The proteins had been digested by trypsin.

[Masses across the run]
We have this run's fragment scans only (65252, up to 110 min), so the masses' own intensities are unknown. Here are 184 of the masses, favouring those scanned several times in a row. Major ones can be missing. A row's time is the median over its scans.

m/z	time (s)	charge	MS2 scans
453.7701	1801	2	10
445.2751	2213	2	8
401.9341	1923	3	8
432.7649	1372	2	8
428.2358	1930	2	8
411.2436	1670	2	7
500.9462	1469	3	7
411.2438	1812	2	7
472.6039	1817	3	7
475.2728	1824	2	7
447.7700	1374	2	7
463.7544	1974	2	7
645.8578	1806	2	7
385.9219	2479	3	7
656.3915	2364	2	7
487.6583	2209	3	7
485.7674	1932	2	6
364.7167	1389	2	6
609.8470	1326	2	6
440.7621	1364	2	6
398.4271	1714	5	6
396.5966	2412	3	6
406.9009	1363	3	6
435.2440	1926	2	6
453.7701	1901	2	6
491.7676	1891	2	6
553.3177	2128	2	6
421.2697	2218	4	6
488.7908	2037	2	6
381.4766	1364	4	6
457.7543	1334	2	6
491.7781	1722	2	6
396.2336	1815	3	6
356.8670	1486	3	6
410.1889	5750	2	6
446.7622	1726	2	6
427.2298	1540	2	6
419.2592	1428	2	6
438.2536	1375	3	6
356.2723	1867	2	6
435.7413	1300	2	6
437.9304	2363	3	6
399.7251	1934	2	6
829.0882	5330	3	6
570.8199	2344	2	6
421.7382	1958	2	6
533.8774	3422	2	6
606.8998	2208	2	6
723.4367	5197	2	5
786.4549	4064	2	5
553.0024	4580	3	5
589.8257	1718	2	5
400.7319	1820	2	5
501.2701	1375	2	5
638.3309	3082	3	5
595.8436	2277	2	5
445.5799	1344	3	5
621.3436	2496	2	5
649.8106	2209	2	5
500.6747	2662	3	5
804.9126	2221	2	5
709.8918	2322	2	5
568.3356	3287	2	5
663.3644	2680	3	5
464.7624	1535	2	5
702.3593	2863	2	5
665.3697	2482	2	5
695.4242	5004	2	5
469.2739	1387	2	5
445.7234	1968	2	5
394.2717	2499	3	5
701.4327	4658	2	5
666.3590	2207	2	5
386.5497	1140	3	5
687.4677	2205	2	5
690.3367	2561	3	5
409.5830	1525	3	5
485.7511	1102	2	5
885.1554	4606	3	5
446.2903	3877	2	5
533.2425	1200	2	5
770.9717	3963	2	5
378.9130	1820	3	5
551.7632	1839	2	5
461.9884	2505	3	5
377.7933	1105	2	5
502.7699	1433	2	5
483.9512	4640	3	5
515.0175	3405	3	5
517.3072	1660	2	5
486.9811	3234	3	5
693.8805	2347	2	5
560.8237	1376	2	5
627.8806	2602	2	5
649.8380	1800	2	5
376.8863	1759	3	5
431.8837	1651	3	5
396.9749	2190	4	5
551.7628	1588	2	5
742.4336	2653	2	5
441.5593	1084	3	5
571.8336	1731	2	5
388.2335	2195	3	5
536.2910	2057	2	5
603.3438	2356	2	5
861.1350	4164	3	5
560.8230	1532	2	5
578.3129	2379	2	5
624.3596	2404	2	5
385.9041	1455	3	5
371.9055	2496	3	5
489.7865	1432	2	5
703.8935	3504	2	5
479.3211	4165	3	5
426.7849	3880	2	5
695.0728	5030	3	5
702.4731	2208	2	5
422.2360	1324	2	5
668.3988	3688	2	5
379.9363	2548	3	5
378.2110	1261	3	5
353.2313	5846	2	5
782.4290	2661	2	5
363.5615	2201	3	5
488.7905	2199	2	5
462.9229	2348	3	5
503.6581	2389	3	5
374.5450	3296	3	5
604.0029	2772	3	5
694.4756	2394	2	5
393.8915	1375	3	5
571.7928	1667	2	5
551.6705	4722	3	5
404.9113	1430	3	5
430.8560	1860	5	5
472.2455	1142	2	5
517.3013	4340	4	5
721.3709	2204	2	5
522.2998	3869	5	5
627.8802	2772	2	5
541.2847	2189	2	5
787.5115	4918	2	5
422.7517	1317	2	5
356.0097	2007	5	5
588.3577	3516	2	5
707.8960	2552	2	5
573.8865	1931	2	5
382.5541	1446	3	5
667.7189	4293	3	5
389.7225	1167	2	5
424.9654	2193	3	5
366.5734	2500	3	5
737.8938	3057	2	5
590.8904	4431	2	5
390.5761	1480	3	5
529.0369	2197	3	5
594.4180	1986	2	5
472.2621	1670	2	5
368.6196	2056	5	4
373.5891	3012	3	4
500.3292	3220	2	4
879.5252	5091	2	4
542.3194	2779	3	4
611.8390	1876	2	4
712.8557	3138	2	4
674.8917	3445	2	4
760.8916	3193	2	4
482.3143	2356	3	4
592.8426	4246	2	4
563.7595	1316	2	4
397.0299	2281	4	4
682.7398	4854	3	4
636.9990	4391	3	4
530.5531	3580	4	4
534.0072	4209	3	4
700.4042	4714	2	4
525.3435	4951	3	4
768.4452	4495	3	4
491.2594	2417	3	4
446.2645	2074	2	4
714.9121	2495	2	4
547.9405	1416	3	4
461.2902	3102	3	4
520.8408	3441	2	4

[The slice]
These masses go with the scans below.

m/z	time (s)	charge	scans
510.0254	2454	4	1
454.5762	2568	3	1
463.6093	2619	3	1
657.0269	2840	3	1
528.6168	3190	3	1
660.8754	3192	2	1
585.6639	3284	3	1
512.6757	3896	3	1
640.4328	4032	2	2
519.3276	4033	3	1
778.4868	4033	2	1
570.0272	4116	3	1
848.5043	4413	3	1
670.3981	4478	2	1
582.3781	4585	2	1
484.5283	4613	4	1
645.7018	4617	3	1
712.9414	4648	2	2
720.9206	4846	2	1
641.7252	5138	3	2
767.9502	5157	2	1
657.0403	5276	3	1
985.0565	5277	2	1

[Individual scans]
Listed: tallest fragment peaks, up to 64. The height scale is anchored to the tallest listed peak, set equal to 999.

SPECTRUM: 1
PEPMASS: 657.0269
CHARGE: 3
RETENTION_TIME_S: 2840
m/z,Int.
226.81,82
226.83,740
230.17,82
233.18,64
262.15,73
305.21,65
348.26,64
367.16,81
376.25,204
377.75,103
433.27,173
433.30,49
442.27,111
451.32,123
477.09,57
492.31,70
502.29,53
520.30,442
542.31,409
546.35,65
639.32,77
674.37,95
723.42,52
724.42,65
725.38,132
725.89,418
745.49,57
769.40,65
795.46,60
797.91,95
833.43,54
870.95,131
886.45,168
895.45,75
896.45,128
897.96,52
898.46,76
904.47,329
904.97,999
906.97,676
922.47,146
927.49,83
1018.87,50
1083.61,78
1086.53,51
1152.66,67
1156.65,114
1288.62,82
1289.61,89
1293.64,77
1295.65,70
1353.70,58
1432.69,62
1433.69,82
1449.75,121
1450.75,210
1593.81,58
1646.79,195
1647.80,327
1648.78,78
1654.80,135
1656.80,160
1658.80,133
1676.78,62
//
Interpretation: [TMTpro]-AGSPGPDAEEFK[TMTpro]R (99%)
Identified fragments: [(377.75, "y3²⁺"), (442.27, "y4²⁺"), (1083.61, "y6"), (542.31, "y6²⁺"), (1449.75, "y10"), (725.38, "y10²⁺"), (1593.81, "y12"), (376.25, "b1"), (433.27, "b2"), (520.30, "b3"), (674.37, "b5"), (886.45, "b7"), (1086.53, "b9"), (897.96, "b12²⁺"), (502.29, "b3-H2O"), (348.26, "a1"), (492.31, "a3"), (367.16, "int(PGPD)"), (305.21, "whole tag"), (898.46, "b12²⁺ isotope"), (1450.75, "y10 isotope")]

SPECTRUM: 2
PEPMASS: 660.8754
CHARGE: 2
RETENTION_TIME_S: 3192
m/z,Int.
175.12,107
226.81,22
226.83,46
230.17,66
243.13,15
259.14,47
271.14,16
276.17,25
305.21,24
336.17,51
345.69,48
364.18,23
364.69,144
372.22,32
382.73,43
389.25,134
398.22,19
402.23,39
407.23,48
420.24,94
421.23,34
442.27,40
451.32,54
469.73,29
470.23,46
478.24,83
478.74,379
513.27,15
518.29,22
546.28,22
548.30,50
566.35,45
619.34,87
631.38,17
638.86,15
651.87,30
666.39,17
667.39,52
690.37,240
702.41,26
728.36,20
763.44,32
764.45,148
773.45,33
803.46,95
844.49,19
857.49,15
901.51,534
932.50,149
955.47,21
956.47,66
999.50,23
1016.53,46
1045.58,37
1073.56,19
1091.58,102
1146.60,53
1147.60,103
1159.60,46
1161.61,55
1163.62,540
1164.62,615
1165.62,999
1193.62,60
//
Interpretation: [TMTpro]-DGAAAIELTR (99%)
Identified fragments: [(175.12, "y1"), (276.17, "y2"), (389.25, "y3"), (518.29, "y4"), (631.38, "y5"), (702.41, "y6"), (773.45, "y7"), (844.49, "y8"), (901.51, "y9"), (420.24, "b1"), (548.30, "b3"), (619.34, "b4"), (690.37, "b5"), (803.46, "b6"), (932.50, "b7"), (1045.58, "b8"), (259.14, "y2-NH3"), (372.22, "y3-NH3"), (651.87, "precursor-H2O²⁺"), (271.14, "int(GAAA)"), (305.21, "whole tag")]
Likely co-fragmented peptide: [TMTpro]-HNDGLDYVPTDK[TMTpro], 3+, precursor 661.35. Ions: y1 451.32, y2 566.35, y3 667.39, b4 728.36, y4 764.45, b6 956.47

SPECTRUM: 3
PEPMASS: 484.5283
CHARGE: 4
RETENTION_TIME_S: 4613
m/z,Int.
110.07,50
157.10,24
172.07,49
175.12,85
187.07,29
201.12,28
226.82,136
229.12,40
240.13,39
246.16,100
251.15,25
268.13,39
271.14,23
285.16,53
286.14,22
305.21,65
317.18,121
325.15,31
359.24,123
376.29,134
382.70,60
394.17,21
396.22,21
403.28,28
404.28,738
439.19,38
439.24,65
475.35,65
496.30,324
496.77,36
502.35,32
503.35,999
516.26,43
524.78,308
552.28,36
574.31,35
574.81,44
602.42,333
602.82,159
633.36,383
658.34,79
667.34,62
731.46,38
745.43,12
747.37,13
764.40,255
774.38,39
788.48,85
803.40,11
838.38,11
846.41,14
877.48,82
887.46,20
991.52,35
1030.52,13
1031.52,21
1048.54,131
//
Interpretation: [TMTpro]-VVVEGVGNLMHHIAR (99%)
Identified fragments: [(175.12, "y1"), (246.16, "y2"), (359.24, "y3"), (496.30, "y4"), (633.36, "y5"), (317.18, "y5²⁺"), (764.40, "y6"), (382.70, "y6²⁺"), (877.48, "y7"), (439.24, "y7²⁺"), (991.52, "y8"), (1048.54, "y9"), (524.78, "y9²⁺"), (574.31, "y10²⁺"), (602.82, "y11²⁺"), (667.34, "y12²⁺"), (404.28, "b1"), (503.35, "b2"), (602.42, "b3"), (731.46, "b4"), (788.48, "b5"), (747.37, "y6-NH3"), (1031.52, "y9-NH3"), (516.26, "y9-NH3²⁺"), (658.34, "y12-H2O²⁺"), (376.29, "a1"), (475.35, "a2"), (157.10, "int(GV)"), (172.07, "int(GN)"), (187.07, "int(EG)"), (201.12, "int(VE-CO)"), (229.12, "int(VE)"), (251.15, "int(HI)"), (268.13, "int(VEG-H2O)"), (271.14, "int(VGN)"), (285.16, "int(GNL)"), (286.14, "int(VEG)"), (110.07, "imm. H"), (305.21, "whole tag"), (574.81, "y10²⁺ isotope")]

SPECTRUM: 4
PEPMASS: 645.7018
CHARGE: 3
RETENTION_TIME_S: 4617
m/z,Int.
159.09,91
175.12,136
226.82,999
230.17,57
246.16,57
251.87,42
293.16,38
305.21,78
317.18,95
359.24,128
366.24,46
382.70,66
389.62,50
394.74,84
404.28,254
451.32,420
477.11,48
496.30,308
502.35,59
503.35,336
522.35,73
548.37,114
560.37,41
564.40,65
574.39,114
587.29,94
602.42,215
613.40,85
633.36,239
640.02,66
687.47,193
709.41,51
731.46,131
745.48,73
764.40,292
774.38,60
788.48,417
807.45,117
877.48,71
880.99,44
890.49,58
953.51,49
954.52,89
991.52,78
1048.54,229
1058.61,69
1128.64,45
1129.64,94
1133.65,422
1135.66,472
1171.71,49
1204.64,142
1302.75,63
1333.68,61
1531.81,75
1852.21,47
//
Same neutral mass as scan 3, at another charge and at about the same time. Recurring here: that scan's y4, y5, y5²⁺, y6, y6²⁺, y7, y8 and y9.
Interpretation: [TMTpro]-VVVEGVGNLMHHIAR (99%)
Identified fragments: [(175.12, "y1"), (246.16, "y2"), (359.24, "y3"), (496.30, "y4"), (633.36, "y5"), (317.18, "y5²⁺"), (764.40, "y6"), (382.70, "y6²⁺"), (877.48, "y7"), (991.52, "y8"), (1048.54, "y9"), (1204.64, "y11"), (1333.68, "y12"), (1531.81, "y14"), (404.28, "b1"), (503.35, "b2"), (602.42, "b3"), (731.46, "b4"), (788.48, "b5"), (1058.61, "b8"), (1171.71, "b9"), (1302.75, "b10"), (880.99, "b14²⁺"), (640.02, "precursor-NH3³⁺"), (305.21, "whole tag")]

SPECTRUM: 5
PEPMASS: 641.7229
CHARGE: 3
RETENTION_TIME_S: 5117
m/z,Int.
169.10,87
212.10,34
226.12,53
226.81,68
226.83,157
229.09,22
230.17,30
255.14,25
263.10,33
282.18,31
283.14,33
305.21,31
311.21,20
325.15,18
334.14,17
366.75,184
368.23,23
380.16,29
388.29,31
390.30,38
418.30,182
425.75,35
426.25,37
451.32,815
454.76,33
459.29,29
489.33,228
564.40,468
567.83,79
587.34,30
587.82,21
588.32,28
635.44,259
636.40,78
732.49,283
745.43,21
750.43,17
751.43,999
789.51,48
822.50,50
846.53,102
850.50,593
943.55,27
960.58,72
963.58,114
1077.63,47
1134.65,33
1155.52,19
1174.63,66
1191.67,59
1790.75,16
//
Interpretation: [TMTpro]-LAFDVINGGPALK[TMTpro] (99%)
Identified fragments: [(451.32, "y1"), (564.40, "y2"), (635.44, "y3"), (732.49, "y4"), (366.75, "y4²⁺"), (789.51, "y5"), (846.53, "y6"), (960.58, "y7"), (418.30, "b1"), (489.33, "b2"), (636.40, "b3"), (751.43, "b4"), (850.50, "b5"), (963.58, "b6"), (1077.63, "b7"), (1134.65, "b8"), (1191.67, "b9"), (943.55, "y7-NH3"), (1174.63, "b9-NH3"), (390.30, "a1"), (822.50, "a5"), (169.10, "int(PA)"), (212.10, "int(GGP)"), (226.12, "int(GPA)"), (229.09, "int(NGG)"), (263.10, "int(FD)"), (282.18, "int(PAL)"), (283.14, "int(GGPA)"), (334.14, "int(AFD)"), (305.21, "whole tag")]

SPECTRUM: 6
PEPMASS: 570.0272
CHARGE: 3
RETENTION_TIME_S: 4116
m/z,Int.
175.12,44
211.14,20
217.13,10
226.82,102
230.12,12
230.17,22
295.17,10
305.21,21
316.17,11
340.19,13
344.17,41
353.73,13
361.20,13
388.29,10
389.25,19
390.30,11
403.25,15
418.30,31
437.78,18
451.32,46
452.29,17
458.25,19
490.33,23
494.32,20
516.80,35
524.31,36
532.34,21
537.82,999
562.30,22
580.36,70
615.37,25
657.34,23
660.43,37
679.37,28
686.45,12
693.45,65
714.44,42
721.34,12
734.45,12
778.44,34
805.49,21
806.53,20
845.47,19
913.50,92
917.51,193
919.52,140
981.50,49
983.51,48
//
Interpretation: GK[TMTpro]PFAPLLEK[TMTpro] (90%)
Identified fragments: [(451.32, "y1"), (580.36, "y2"), (693.45, "y3"), (806.53, "y4"), (452.29, "y5²⁺"), (490.33, "b2"), (734.45, "b4"), (805.49, "b5"), (403.25, "b5²⁺"), (305.21, "whole tag")]

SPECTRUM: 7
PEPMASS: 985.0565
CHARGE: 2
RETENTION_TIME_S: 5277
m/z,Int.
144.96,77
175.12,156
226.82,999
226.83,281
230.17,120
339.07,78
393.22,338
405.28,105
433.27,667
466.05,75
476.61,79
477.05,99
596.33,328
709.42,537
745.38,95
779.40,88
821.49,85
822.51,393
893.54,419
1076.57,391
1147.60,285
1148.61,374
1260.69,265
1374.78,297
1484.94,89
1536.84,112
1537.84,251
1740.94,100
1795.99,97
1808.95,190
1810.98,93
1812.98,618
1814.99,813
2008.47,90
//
Interpretation: [TMTpro]-QYLIAPSILSADFAR (99%)
Identified fragments: [(175.12, "y1"), (393.22, "y3"), (779.40, "y7"), (1076.57, "y10"), (1147.60, "y11"), (1260.69, "y12"), (1536.84, "y14"), (433.27, "b1"), (596.33, "b2"), (709.42, "b3"), (822.51, "b4"), (893.54, "b5"), (405.28, "a1"), (1148.61, "y11 isotope")]

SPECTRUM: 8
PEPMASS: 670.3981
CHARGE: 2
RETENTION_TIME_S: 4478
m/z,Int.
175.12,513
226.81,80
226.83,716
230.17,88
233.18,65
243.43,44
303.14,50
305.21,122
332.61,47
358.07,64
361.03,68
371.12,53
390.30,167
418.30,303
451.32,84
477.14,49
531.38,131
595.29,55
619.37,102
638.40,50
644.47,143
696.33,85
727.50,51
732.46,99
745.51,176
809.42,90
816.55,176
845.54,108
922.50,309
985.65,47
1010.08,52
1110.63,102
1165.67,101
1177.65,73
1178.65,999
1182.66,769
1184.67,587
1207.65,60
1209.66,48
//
Interpretation: [TMTpro]-ILLTAYADR (99%)
Identified fragments: [(175.12, "y1"), (595.29, "y5"), (696.33, "y6"), (809.42, "y7"), (922.50, "y8"), (418.30, "b1"), (531.38, "b2"), (644.47, "b3"), (745.51, "b4"), (816.55, "b5"), (1165.67, "b8"), (727.50, "b4-H2O"), (390.30, "a1"), (305.21, "whole tag")]

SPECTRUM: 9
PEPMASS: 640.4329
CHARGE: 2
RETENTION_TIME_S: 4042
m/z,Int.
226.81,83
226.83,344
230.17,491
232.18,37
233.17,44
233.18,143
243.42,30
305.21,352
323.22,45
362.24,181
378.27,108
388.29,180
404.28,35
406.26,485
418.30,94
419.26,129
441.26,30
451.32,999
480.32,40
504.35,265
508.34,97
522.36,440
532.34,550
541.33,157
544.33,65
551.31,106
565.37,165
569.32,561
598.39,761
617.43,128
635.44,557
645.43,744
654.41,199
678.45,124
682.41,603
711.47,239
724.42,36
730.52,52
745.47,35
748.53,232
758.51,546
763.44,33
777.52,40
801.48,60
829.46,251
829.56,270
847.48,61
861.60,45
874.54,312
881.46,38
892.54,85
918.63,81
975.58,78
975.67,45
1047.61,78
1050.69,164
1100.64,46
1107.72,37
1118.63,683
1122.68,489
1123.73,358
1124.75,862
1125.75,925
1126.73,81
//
Interpretation: [TMTpro]-GGLILAK[TMTpro] (99%)
Identified fragments: [(451.32, "y1"), (522.36, "y2"), (635.44, "y3"), (748.53, "y4"), (861.60, "y5"), (918.63, "y6"), (362.24, "b1"), (419.26, "b2"), (532.34, "b3"), (645.43, "b4"), (758.51, "b5"), (617.43, "y3-H2O"), (730.52, "y4-H2O"), (504.35, "a3"), (305.21, "whole tag")]

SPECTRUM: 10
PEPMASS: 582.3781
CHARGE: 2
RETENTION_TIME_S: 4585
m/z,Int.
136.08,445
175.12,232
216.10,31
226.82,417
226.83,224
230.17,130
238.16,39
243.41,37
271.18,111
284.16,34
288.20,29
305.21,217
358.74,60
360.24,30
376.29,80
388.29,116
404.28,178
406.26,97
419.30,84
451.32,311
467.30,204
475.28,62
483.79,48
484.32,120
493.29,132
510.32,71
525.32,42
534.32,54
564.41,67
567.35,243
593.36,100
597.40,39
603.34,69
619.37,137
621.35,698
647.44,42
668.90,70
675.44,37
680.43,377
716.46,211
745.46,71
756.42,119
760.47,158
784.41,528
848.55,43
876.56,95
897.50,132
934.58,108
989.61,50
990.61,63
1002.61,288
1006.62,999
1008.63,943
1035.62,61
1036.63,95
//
Interpretation: [TMTpro]-VYLPVIR (95%)
Identified fragments: [(175.12, "y1"), (288.20, "y2"), (484.32, "y4"), (597.40, "y5"), (760.47, "y6"), (404.28, "b1"), (567.35, "b2"), (680.43, "b3"), (876.56, "b5"), (271.18, "y2-NH3"), (467.30, "y4-NH3"), (376.29, "a1"), (848.55, "a5"), (136.08, "imm. Y"), (305.21, "whole tag")]

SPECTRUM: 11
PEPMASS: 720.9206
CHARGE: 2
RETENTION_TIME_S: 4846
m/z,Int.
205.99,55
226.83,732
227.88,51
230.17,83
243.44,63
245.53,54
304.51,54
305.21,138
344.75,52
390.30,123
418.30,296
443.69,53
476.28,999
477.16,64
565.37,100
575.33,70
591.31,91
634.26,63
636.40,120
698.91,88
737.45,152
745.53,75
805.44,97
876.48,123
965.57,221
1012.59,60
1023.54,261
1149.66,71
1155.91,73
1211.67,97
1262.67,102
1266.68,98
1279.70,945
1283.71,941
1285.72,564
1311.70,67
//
Interpretation: [TMTpro]-LFATLDTTVR (99%)
Identified fragments: [(476.28, "y4"), (591.31, "y5"), (805.44, "y7"), (876.48, "y8"), (1023.54, "y9"), (418.30, "b1"), (565.37, "b2"), (636.40, "b3"), (737.45, "b4"), (965.57, "b6"), (1149.66, "b8-H2O"), (390.30, "a1"), (305.21, "whole tag")]

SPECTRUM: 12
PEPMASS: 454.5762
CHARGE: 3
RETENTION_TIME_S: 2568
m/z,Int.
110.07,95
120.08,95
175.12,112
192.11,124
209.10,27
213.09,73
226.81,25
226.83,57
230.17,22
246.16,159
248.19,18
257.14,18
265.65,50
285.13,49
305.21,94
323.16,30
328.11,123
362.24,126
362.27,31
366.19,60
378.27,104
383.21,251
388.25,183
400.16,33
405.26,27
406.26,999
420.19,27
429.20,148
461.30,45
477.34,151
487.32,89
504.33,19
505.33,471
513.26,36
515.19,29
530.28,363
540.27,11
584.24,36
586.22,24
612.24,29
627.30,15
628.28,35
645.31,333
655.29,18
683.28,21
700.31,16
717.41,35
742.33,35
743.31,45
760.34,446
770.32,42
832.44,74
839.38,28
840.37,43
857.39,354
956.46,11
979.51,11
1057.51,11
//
Interpretation: [TMTpro]-TVPDDFHAR (99%)
Identified fragments: [(175.12, "y1"), (246.16, "y2"), (383.21, "y3"), (192.11, "y3²⁺"), (530.28, "y4"), (265.65, "y4²⁺"), (645.31, "y5"), (323.16, "y5²⁺"), (760.34, "y6"), (857.39, "y7"), (429.20, "y7²⁺"), (956.46, "y8"), (406.26, "b1"), (505.33, "b2"), (717.41, "b4"), (832.44, "b5"), (979.51, "b6"), (366.19, "y3-NH3"), (513.26, "y4-NH3"), (627.30, "y5-H2O"), (628.28, "y5-NH3"), (742.33, "y6-H2O"), (743.31, "y6-NH3"), (839.38, "y7-H2O"), (840.37, "y7-NH3"), (420.19, "y7-H2O²⁺"), (487.32, "b2-H2O"), (378.27, "a1"), (477.34, "a2"), (209.10, "int(HA)"), (213.09, "int(PD)"), (257.14, "int(FH-CO)"), (285.13, "int(FH)"), (328.11, "int(PDD)"), (400.16, "int(DFH)"), (515.19, "int(DDFH)"), (612.24, "int(PDDFH)"), (683.28, "int(PDDFHA)"), (110.07, "imm. H"), (120.08, "imm. F"), (305.21, "whole tag")]

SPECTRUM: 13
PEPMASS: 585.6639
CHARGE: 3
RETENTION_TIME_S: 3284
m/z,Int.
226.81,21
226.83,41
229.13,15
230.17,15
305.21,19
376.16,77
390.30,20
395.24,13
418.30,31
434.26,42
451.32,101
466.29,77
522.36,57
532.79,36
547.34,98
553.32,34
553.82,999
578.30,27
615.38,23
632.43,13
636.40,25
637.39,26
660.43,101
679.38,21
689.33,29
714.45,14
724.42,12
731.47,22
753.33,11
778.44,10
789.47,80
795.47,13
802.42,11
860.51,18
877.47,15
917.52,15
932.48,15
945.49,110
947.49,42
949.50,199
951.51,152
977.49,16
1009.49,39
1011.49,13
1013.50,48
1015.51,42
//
Interpretation: [TMTpro]-ELIEAGNSN[Deamidated]AK[TMTpro] (90%); alternatively [TMTpro]-ELIEAGN[Deamidated]SNAK[TMTpro] (5%)
Identified fragments (first sequence): [(451.32, "y1"), (522.36, "y2"), (637.39, "y3"), (724.42, "y4"), (434.26, "b1"), (547.34, "b2"), (660.43, "b3"), (789.47, "b4"), (860.51, "b5"), (917.52, "b6"), (877.47, "y6-H2O"), (632.43, "a3"), (305.21, "whole tag")]

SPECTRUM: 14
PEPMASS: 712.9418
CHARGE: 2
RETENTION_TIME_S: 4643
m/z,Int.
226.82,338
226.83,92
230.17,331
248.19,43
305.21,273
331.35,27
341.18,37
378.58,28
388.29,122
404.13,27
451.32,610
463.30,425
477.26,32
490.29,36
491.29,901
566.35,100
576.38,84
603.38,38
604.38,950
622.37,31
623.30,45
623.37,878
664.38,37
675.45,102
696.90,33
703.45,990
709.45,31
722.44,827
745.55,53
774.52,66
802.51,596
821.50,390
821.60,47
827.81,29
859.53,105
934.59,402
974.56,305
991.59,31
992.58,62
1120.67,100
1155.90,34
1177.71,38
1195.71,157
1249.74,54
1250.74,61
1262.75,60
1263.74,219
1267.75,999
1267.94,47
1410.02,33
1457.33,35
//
Interpretation: [TMTpro]-WLVVGDK[TMTpro] (99%)
Identified fragments: [(451.32, "y1"), (566.35, "y2"), (623.37, "y3"), (722.44, "y4"), (821.50, "y5"), (934.59, "y6"), (491.29, "b1"), (604.38, "b2"), (703.45, "b3"), (802.51, "b4"), (859.53, "b5"), (974.56, "b6"), (463.30, "a1"), (576.38, "a2"), (675.45, "a3"), (774.52, "a4"), (305.21, "whole tag")]

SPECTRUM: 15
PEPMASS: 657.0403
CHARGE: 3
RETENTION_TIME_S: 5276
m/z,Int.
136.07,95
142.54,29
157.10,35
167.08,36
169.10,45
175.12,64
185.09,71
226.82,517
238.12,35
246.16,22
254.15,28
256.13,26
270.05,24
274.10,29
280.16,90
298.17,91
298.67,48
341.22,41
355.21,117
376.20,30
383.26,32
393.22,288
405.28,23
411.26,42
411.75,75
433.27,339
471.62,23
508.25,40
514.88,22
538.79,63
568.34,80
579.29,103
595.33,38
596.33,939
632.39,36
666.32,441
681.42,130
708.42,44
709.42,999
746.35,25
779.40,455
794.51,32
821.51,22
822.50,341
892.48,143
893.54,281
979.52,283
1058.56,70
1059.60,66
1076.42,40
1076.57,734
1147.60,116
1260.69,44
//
Same neutral mass as scan 7, in a different charge state and at about the same time. Shared peaks include that scan's b4, b5, y1, y3, y7, y10, y11 and y12.
Interpretation: [TMTpro]-QYLIAPSILSADFAR (99%)
Identified fragments: [(175.12, "y1"), (246.16, "y2"), (393.22, "y3"), (508.25, "y4"), (579.29, "y5"), (666.32, "y6"), (779.40, "y7"), (892.48, "y8"), (979.52, "y9"), (1076.57, "y10"), (538.79, "y10²⁺"), (1147.60, "y11"), (1260.69, "y12"), (433.27, "b1"), (596.33, "b2"), (709.42, "b3"), (822.50, "b4"), (893.54, "b5"), (376.20, "y3-NH3"), (1058.56, "y10-H2O"), (1059.60, "b7-H2O"), (405.28, "a1"), (568.34, "a2"), (681.42, "a3"), (794.51, "a4"), (157.10, "int(PS-CO)"), (167.08, "int(PS-H2O)"), (169.10, "int(AP)"), (185.09, "int(PS)"), (238.12, "int(APS-H2O)"), (256.13, "int(APS)"), (274.10, "int(SAD)"), (280.16, "int(PSI-H2O)"), (298.17, "int(PSI)"), (411.26, "int(PSIL)"), (136.07, "imm. Y")]

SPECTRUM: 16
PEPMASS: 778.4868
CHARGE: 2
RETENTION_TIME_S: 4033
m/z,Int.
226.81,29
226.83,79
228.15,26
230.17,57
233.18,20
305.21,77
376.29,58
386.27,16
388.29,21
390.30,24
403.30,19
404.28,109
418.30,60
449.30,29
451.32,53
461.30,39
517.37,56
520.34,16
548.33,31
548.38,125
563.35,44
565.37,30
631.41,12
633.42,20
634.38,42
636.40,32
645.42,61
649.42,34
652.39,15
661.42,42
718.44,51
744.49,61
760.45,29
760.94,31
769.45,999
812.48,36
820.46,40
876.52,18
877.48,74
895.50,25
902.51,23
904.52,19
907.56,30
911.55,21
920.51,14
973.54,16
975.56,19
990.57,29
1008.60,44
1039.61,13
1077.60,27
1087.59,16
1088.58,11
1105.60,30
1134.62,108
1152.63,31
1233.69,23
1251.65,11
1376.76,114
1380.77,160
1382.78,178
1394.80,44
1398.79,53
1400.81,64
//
Interpretation: [TMTpro]-LVQVYTPK[TMTpro] (99%)
Identified fragments: [(451.32, "y1"), (548.38, "y2"), (649.42, "y3"), (812.48, "y4"), (911.55, "y5"), (1039.61, "y6"), (418.30, "b1"), (517.37, "b2"), (645.42, "b3"), (744.49, "b4"), (907.56, "b5"), (1008.60, "b6"), (631.41, "y3-H2O"), (390.30, "a1"), (305.21, "whole tag")]

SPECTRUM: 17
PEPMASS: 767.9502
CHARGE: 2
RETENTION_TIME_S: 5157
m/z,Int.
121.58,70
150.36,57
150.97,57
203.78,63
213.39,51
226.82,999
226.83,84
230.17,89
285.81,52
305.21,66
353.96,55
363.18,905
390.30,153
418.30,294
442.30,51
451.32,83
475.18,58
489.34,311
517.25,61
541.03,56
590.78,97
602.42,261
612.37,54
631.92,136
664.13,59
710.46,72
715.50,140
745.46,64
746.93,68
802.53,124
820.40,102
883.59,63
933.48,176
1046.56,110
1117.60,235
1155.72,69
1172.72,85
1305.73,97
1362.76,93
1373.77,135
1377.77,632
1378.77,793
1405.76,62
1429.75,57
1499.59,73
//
Interpretation: [TMTpro]-LAIISVVGDGMR (99%)
Identified fragments: [(363.18, "y3"), (820.40, "y8"), (933.48, "y9"), (1046.56, "y10"), (1117.60, "y11"), (418.30, "b1"), (489.34, "b2"), (602.42, "b3"), (715.50, "b4"), (802.53, "b5"), (1172.72, "b9"), (883.59, "b6-H2O"), (390.30, "a1"), (305.21, "whole tag")]

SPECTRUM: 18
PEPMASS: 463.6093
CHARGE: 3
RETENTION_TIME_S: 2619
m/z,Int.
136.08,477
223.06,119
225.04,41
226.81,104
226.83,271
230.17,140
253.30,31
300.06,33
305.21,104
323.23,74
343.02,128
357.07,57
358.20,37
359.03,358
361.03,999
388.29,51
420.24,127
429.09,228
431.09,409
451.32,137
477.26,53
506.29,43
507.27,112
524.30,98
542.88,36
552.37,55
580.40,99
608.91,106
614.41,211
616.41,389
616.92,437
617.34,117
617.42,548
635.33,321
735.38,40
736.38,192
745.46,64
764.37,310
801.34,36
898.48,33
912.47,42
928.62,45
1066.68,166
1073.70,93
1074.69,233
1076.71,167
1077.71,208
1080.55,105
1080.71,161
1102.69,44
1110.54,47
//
Interpretation: no peptide assigned

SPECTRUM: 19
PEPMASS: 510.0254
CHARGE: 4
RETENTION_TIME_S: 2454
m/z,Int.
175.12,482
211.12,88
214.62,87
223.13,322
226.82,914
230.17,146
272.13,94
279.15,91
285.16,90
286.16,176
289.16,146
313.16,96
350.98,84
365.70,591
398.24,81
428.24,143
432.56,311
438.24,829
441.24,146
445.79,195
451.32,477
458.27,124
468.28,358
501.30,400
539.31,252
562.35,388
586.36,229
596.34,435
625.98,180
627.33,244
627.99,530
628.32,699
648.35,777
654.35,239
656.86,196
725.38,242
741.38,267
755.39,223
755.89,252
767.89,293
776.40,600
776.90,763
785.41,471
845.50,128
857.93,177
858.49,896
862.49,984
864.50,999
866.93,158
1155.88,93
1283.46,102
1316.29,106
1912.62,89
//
Interpretation: [TMTpro]-YAGEPTRVEIGDRNR (99%)
Identified fragments: [(175.12, "y1"), (289.16, "y2"), (223.13, "y3²⁺"), (365.70, "y6²⁺"), (656.86, "y11²⁺"), (438.24, "y11³⁺"), (785.41, "y14²⁺"), (468.28, "b1"), (539.31, "b2"), (596.34, "b3"), (725.38, "b4"), (654.35, "b9²⁺"), (272.13, "y2-NH3"), (428.24, "y3-NH3"), (214.62, "y3-NH3²⁺"), (648.35, "y11-NH3²⁺"), (741.38, "y13-NH3²⁺"), (776.40, "y14-H2O²⁺"), (776.90, "y14-NH3²⁺")]

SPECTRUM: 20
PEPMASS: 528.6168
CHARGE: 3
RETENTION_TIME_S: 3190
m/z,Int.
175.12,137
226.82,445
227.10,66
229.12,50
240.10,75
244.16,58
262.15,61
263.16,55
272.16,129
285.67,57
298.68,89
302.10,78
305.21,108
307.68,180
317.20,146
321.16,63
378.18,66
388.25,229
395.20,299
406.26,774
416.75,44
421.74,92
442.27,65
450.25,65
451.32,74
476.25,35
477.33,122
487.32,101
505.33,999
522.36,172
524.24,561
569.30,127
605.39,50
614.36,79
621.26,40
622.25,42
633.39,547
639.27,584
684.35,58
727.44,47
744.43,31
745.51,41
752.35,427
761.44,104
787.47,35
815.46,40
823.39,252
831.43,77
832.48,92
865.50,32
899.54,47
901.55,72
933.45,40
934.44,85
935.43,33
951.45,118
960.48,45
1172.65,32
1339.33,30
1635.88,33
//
Interpretation: [TMTpro]-TVQQAIDEGYR (99%)
Identified fragments: [(175.12, "y1"), (395.20, "y3"), (524.24, "y4"), (639.27, "y5"), (752.35, "y6"), (823.39, "y7"), (951.45, "y8"), (406.26, "b1"), (505.33, "b2"), (633.39, "b3"), (761.44, "b4"), (832.48, "b5"), (321.16, "y2-NH3"), (378.18, "y3-NH3"), (621.26, "y5-H2O"), (622.25, "y5-NH3"), (933.45, "y8-H2O"), (487.32, "b2-H2O"), (477.33, "a2"), (605.39, "a3"), (229.12, "int(ID)"), (302.10, "int(DEG)"), (305.21, "whole tag")]

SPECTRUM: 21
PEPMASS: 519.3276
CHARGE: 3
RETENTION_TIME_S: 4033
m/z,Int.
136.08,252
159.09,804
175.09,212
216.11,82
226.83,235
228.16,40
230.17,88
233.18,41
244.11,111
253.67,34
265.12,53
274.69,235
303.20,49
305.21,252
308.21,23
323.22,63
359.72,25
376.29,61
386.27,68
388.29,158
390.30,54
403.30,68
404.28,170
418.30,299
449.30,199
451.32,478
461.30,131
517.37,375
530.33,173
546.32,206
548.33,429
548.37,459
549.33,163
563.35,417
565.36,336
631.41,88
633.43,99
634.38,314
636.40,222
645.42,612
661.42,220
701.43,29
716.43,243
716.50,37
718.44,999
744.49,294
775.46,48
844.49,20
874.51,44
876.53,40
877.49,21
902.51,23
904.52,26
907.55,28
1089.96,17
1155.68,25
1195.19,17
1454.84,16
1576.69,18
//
The same neutral mass as scan 16, at another charge and at about the same time. Recurring here: scan 16's b1, b2, b3, b4, b5, y1 and y2.
Interpretation: [TMTpro]-LVQVYTPK[TMTpro] (99%)
Identified fragments: [(451.32, "y1"), (548.37, "y2"), (274.69, "y2²⁺"), (418.30, "b1"), (517.37, "b2"), (645.42, "b3"), (744.49, "b4"), (907.55, "b5"), (631.41, "y3-H2O"), (390.30, "a1"), (716.50, "a4"), (136.08, "imm. Y"), (305.21, "whole tag")]

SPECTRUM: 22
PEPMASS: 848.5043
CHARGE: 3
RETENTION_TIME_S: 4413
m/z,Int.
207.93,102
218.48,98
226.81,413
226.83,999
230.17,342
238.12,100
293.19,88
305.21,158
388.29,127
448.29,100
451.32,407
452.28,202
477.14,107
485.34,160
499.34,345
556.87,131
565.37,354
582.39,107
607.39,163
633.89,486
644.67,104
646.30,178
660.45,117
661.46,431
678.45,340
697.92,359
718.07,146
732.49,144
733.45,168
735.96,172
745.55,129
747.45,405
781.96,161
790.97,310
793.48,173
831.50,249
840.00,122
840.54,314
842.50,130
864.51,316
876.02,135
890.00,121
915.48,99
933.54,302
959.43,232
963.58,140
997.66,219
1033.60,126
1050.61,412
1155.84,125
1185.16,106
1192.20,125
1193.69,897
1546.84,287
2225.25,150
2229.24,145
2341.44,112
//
Interpretation: [TMTpro]-FLK[TMTpro]PGDQVSVADLNK[TMTpro] (99%)
Identified fragments: [(451.32, "y1"), (678.45, "y3"), (793.48, "y4"), (864.51, "y5"), (963.58, "y6"), (1050.61, "y7"), (1546.84, "y12"), (452.28, "b1"), (565.37, "b2"), (997.66, "b3"), (499.34, "b3²⁺"), (633.89, "b6²⁺"), (697.92, "b7²⁺"), (747.45, "b8²⁺"), (790.97, "b9²⁺"), (876.02, "b11²⁺"), (933.54, "b12²⁺"), (1033.60, "y7-NH3"), (781.96, "b9-H2O²⁺"), (831.50, "b10-H2O²⁺"), (842.50, "precursor-H2O³⁺"), (305.21, "whole tag")]

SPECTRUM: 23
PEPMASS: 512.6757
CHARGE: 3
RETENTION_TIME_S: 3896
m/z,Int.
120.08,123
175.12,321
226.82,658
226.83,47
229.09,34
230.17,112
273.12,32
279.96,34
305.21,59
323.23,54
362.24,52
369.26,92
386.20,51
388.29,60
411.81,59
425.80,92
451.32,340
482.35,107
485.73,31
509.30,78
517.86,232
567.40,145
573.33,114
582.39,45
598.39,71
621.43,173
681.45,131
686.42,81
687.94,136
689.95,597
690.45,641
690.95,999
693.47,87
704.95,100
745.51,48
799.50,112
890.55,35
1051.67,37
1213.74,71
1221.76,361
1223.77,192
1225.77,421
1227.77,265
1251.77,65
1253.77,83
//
Interpretation: [TMTpro]-K[TMTpro]IIAVIDR (99%)
Identified fragments: [(175.12, "y1"), (573.33, "y5"), (686.42, "y6"), (799.50, "y7"), (369.26, "b1²⁺"), (425.80, "b2²⁺"), (482.35, "b3²⁺"), (517.86, "b4²⁺"), (567.40, "b5²⁺"), (681.45, "b7²⁺"), (273.12, "y2-NH3"), (386.20, "y3-NH3"), (305.21, "whole tag")]

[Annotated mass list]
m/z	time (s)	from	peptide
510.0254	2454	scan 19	[TMTpro]-YAGEPTRVEIGDRNR
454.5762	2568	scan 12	[TMTpro]-TVPDDFHAR
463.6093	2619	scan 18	not assigned
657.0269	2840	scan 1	[TMTpro]-AGSPGPDAEEFK[TMTpro]R
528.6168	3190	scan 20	[TMTpro]-TVQQAIDEGYR
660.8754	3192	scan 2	[TMTpro]-DGAAAIELTR
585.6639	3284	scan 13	[TMTpro]-ELIEAGNSN[Deamidated]AK[TMTpro] (site uncertain)
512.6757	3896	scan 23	[TMTpro]-K[TMTpro]IIAVIDR
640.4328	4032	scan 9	[TMTpro]-GGLILAK[TMTpro]
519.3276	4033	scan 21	[TMTpro]-LVQVYTPK[TMTpro]
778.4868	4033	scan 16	[TMTpro]-LVQVYTPK[TMTpro]
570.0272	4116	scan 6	GK[TMTpro]PFAPLLEK[TMTpro]
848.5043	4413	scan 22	[TMTpro]-FLK[TMTpro]PGDQVSVADLNK[TMTpro]
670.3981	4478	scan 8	[TMTpro]-ILLTAYADR
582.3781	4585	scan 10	[TMTpro]-VYLPVIR
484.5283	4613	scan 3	[TMTpro]-VVVEGVGNLMHHIAR
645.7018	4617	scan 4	[TMTpro]-VVVEGVGNLMHHIAR
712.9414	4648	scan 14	[TMTpro]-WLVVGDK[TMTpro]
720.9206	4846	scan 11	[TMTpro]-LFATLDTTVR
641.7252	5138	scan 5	[TMTpro]-LAFDVINGGPALK[TMTpro]
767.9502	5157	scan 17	[TMTpro]-LAIISVVGDGMR
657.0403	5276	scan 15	[TMTpro]-QYLIAPSILSADFAR
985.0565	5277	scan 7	[TMTpro]-QYLIAPSILSADFAR